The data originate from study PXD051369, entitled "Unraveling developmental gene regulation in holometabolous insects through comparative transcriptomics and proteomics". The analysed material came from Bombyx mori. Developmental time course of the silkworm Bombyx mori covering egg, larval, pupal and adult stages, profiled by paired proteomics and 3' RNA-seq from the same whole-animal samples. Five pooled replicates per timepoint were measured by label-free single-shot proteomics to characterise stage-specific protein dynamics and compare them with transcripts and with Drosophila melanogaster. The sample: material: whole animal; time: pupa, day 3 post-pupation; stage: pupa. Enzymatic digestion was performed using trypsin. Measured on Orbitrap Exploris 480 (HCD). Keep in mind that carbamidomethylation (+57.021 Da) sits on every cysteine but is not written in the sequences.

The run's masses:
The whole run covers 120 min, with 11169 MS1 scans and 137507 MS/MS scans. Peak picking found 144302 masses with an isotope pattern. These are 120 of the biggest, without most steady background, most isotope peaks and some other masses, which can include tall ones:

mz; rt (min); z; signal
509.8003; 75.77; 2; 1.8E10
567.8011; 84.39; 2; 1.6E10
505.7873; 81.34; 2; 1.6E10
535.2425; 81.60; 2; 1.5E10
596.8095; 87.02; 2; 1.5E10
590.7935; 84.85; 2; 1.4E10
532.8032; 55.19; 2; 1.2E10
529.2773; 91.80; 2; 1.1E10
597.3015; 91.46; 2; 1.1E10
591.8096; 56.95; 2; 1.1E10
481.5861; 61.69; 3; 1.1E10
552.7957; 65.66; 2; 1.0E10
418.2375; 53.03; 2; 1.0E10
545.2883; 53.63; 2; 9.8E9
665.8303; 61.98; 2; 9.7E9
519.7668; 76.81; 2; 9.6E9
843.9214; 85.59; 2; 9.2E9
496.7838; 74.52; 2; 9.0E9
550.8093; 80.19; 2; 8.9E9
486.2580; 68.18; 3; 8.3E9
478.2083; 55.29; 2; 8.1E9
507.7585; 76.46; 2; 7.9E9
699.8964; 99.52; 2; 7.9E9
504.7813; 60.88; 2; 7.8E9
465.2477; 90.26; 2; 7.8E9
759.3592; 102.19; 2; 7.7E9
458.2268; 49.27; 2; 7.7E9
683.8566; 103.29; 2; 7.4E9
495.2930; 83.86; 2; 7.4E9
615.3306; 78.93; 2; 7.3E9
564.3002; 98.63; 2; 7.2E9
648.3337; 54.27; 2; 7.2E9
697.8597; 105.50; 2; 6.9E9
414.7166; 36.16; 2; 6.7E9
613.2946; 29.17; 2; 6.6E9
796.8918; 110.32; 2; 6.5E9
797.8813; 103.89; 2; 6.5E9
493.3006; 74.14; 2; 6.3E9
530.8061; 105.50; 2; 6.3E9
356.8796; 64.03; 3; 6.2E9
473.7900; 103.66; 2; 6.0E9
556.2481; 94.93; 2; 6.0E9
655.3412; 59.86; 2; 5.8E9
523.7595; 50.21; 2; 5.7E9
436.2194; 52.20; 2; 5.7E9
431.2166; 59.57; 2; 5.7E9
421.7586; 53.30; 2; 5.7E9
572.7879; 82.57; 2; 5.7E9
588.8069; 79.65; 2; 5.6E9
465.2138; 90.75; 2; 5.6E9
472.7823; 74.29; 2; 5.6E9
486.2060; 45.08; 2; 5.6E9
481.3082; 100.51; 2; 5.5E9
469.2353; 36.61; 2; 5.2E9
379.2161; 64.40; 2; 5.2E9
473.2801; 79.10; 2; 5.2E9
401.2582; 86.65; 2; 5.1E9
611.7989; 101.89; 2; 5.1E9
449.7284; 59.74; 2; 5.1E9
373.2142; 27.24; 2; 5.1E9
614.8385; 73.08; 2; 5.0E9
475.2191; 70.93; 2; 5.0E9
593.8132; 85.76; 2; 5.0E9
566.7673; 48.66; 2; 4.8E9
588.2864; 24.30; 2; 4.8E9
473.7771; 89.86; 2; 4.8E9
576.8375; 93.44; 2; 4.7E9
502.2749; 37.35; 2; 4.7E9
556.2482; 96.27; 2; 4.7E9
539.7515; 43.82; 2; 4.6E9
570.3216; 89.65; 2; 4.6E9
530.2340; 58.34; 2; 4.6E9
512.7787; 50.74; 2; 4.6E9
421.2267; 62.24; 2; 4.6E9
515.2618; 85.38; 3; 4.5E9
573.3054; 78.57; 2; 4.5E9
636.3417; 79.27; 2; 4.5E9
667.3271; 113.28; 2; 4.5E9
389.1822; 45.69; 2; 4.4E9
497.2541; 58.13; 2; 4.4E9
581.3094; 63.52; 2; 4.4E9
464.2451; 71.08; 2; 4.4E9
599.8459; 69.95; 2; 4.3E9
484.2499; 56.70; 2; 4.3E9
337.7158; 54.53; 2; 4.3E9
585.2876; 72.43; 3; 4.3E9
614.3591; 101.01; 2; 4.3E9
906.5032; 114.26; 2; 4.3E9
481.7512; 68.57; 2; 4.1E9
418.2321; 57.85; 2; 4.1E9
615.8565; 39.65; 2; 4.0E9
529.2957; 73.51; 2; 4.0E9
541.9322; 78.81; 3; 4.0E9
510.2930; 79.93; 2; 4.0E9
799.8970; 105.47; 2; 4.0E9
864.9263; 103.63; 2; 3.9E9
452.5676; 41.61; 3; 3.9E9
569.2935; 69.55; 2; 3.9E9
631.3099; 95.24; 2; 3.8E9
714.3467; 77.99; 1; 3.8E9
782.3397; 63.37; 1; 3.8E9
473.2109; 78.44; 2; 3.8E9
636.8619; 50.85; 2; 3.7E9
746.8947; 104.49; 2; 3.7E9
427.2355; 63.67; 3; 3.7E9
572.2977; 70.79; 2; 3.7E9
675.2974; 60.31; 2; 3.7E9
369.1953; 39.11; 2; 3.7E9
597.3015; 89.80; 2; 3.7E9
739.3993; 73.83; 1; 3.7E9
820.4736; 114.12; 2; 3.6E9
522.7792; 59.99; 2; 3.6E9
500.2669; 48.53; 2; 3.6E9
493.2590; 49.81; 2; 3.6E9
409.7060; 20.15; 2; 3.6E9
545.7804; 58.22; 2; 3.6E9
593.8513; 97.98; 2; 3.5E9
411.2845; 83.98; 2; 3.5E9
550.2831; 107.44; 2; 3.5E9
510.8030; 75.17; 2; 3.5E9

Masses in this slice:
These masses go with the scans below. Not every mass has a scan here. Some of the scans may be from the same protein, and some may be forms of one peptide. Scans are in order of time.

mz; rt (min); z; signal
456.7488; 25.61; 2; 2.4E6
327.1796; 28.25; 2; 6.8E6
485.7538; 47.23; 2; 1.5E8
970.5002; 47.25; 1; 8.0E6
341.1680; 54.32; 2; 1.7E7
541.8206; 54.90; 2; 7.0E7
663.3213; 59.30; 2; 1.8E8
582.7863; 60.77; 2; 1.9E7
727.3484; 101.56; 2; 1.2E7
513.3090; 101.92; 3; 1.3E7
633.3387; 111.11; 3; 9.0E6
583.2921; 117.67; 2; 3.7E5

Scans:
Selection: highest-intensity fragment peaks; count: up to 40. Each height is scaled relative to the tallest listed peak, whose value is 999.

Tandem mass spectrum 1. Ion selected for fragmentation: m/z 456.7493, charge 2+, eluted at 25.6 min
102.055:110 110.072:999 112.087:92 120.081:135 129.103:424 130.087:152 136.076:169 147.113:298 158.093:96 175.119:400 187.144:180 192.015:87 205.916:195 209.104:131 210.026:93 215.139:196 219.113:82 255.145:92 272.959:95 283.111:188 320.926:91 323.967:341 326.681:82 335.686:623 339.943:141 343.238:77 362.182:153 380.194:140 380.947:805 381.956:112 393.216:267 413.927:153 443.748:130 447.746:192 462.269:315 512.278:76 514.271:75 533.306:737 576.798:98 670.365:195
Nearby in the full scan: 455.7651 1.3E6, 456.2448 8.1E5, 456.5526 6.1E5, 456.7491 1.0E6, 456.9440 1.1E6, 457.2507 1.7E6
Fragment matches:
175.119: y1+ +R
462.269: y4+ +TVS
533.306: y5+ +A
670.365: y6+ +H
335.686: y6++
380.194: b3+ +ELH
158.093: y1-NH3+
326.681: y6-H2O++
362.182: b3-H2O+
102.055: a1+
215.139: a2+
447.746: precursor-H2O++
209.104: HA internal
110.072: H immonium
112.087: R-NH3 immonium
Putative IDs:
* ELHATVSR (prob. 0.95)
From: RING-Gid-type domain-containing protein (A0A8R2M467)

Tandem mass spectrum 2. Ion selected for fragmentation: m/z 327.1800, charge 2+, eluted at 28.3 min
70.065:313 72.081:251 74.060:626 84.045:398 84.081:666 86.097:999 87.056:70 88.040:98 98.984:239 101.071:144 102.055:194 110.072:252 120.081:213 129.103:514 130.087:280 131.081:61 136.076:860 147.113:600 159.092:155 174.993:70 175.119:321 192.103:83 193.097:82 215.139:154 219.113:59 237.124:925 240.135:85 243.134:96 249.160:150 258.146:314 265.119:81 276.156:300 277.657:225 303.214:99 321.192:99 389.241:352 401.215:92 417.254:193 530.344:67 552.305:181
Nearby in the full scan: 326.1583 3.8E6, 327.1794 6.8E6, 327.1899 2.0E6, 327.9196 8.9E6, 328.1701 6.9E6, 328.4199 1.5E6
Fragment matches: none made
Putative IDs: none found

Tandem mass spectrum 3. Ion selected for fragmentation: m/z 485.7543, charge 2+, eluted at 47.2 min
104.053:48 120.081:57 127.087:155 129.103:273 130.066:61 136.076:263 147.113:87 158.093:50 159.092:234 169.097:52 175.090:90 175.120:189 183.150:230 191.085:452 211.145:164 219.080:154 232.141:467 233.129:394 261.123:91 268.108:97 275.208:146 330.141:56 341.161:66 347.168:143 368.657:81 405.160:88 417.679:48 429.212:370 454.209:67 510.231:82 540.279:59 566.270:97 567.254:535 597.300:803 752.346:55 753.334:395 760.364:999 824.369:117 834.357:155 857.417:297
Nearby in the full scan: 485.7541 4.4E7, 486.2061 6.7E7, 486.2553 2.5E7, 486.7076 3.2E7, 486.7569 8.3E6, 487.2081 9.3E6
Fragment matches:
175.120: y1+ +R
540.279: y4+ +TTY
597.300: y5+ +G
760.364: y6+ +Y
857.417: y7+ +P
429.212: y7++
211.145: b2+ +LP
158.093: y1-NH3+
183.150: a2+
233.129: PY-CO internal
261.123: PY internal
136.076: Y immonium
Putative IDs:
* LPYGTTYR (prob. 0.99)
From: Uncharacterized protein (100216499, B7U2V3)

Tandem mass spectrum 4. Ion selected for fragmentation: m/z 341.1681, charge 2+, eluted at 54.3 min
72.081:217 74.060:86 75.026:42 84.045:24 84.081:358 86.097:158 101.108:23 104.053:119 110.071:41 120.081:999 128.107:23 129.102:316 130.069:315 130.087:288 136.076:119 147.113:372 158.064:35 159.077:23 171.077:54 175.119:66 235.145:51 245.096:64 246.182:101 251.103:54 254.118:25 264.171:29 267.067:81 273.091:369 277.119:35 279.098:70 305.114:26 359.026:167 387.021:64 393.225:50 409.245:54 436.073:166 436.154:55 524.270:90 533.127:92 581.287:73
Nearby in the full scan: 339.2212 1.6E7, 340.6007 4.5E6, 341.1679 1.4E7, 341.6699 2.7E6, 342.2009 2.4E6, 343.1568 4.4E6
Fragment matches: none made
Putative IDs: unassigned

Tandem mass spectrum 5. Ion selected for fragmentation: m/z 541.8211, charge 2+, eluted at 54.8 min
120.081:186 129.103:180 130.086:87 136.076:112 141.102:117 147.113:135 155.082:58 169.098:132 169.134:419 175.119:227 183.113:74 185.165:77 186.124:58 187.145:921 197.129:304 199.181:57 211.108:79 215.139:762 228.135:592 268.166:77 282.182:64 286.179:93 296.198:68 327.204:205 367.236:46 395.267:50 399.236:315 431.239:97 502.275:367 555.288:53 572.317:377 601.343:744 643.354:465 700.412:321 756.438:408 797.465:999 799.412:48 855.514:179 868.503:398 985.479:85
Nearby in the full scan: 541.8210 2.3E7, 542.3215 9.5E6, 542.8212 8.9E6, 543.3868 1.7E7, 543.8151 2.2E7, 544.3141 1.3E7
Fragment matches:
175.119: y1+ +R
431.239: y4+ +NAA
502.275: y5+ +A
601.343: y6+ +V
700.412: y7+ +V
797.465: y8+ +P
399.236: y8++
868.503: y9+ +A
215.139: b2+ +TL
286.179: b3+ +A
197.129: b2-H2O+
268.166: b3-H2O+
187.145: a2+
141.102: AP-CO internal
169.098: AP internal
282.182: LAP internal
296.198: PVV internal
367.236: APVV internal
Putative IDs:
* TLAPVVANAAR (prob. 0.98)
From: Triacylglycerol lipase (692912, Q2F5V1)

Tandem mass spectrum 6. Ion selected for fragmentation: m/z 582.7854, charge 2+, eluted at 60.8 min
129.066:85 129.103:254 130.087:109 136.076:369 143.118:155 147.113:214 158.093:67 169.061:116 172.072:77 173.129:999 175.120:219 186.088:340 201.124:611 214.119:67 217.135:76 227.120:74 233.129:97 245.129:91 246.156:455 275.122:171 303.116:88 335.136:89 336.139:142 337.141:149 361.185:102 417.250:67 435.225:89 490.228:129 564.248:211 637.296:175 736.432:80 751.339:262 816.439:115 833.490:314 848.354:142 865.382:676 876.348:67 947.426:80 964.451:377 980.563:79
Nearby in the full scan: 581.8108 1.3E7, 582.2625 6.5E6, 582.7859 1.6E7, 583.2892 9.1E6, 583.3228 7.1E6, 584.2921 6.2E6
Fragment matches:
175.120: y1+ +R
246.156: y2+ +A
361.185: y3+ +D
490.228: y4+ +E
637.296: y5+ +F
751.339: y6+ +N
865.382: y7+ +N
964.451: y8+ +V
201.124: b2+ +SL
158.093: y1-NH3+
848.354: y7-NH3+
947.426: y8-NH3+
173.129: a2+
214.119: VN internal
Putative IDs:
* SLVNNFEDAR (prob. 0.99)
From: Triacylglycerol lipase (692912, Q2F5V1)

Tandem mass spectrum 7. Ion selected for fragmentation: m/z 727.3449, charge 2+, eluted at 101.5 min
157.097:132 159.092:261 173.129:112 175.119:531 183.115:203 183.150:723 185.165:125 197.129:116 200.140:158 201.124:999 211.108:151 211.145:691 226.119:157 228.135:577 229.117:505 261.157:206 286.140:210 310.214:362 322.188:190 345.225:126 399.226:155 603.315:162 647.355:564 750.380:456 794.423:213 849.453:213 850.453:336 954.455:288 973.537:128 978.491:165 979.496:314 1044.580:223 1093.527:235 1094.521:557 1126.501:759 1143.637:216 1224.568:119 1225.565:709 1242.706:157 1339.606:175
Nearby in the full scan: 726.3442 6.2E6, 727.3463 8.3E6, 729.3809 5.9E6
Fragment matches:
175.119: y1+ +R
322.188: y2+ +F
647.355: y5+ +PVE
794.423: y6+ +F
954.455: y7+ +C
1126.501: y9+ +GD
1225.565: y10+ +V
229.117: b2+ +DI
211.108: b2-H2O+
201.124: a2+
Putative IDs:
* DIVGDCFPVEFR (prob. 0.75)
* none of these (prob. 0.25)

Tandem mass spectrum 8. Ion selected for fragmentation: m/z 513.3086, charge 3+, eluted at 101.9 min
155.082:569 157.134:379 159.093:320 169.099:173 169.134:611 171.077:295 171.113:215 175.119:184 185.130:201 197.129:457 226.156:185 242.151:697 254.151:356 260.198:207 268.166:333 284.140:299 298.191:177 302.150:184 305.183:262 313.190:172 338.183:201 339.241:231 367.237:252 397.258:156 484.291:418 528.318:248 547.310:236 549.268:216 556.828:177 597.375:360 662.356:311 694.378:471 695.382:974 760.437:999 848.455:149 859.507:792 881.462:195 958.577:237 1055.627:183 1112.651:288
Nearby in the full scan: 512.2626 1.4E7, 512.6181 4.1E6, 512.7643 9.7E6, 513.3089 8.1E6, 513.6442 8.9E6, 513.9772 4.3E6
Fragment matches:
260.198: y2+ +IK
397.258: y3+ +H
484.291: y4+ +S
597.375: y5+ +L
760.437: y6+ +Y
859.507: y7+ +V
958.577: y8+ +V
1055.627: y9+ +P
528.318: y9++
1112.651: y10+ +G
556.828: y10++
242.151: b3+ +AGL
313.190: b4+ +A
254.151: GPV internal
268.166: LGP internal
338.183: LSH internal
367.237: LGPV internal
Putative IDs:
* AGLALGPVVYLSHIK (prob. 0.99)
From: Triacylglycerol lipase (692912, Q2F5V1)

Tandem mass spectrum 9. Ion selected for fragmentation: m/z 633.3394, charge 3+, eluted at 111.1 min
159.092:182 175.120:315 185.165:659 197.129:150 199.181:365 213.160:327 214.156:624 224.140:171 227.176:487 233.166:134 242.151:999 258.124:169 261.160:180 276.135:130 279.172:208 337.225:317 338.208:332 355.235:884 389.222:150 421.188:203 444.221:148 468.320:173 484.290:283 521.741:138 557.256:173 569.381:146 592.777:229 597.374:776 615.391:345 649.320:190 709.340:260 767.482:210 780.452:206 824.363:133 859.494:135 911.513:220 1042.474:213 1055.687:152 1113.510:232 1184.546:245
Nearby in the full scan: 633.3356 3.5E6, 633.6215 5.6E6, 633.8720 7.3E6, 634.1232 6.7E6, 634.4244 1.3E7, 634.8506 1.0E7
Fragment matches:
175.120: y1+ +R
444.221: y4+ +GPD
709.340: y6+ +HQ
824.363: y7+ +D
1042.474: y9+ +FA
521.741: y9++
1113.510: y10+ +A
557.256: y10++
1184.546: y11+ +A
592.777: y11++
649.320: y12++ +L
213.160: b2+ +VL
767.482: b7-H2O+
185.165: a2+
389.222: LQF internal
Putative IDs:
* VLQFLLAAFADHQGPDR (prob. 0.99)
From: Triacylglycerol lipase (692912, Q2F5V1)

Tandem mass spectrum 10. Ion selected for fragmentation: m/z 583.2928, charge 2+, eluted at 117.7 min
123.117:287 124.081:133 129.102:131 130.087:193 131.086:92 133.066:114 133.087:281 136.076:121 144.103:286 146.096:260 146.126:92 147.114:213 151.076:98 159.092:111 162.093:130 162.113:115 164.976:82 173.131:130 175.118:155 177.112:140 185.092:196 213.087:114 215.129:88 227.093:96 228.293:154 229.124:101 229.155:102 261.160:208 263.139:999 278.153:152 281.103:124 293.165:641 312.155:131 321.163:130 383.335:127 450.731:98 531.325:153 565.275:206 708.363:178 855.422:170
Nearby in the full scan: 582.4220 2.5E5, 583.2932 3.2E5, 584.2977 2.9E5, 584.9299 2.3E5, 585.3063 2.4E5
Fragment matches: none made
Putative IDs: no peptide assigned

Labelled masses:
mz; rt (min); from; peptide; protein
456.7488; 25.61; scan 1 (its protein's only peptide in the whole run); ELHATVSR; RING-Gid-type domain-containing protein (A0A8R2M467) (rests on one peptide)
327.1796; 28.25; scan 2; not assigned; -
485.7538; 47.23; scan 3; LPYGTTYR; Uncharacterized protein (B7U2V3)
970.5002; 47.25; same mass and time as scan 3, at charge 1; LPYGTTYR; Uncharacterized protein (B7U2V3)
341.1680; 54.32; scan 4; not assigned; -
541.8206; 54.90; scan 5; TLAPVVANAAR; Triacylglycerol lipase (Q2F5V1)
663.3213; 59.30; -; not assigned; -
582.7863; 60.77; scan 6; SLVNNFEDAR; Triacylglycerol lipase (Q2F5V1)
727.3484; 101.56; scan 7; DIVGDCFPVEFR (uncertain); -
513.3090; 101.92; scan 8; AGLALGPVVYLSHIK; Triacylglycerol lipase (Q2F5V1)
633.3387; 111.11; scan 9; VLQFLLAAFADHQGPDR; Triacylglycerol lipase (Q2F5V1)
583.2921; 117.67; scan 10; not assigned; -

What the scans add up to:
- Scans 5, 6, 8 and 9: 4 peptides of Triacylglycerol lipase (692912, Q2F5V1). These scans cover residues 52-61, 266-280, 285-295 and 464-480 of its 500 residues.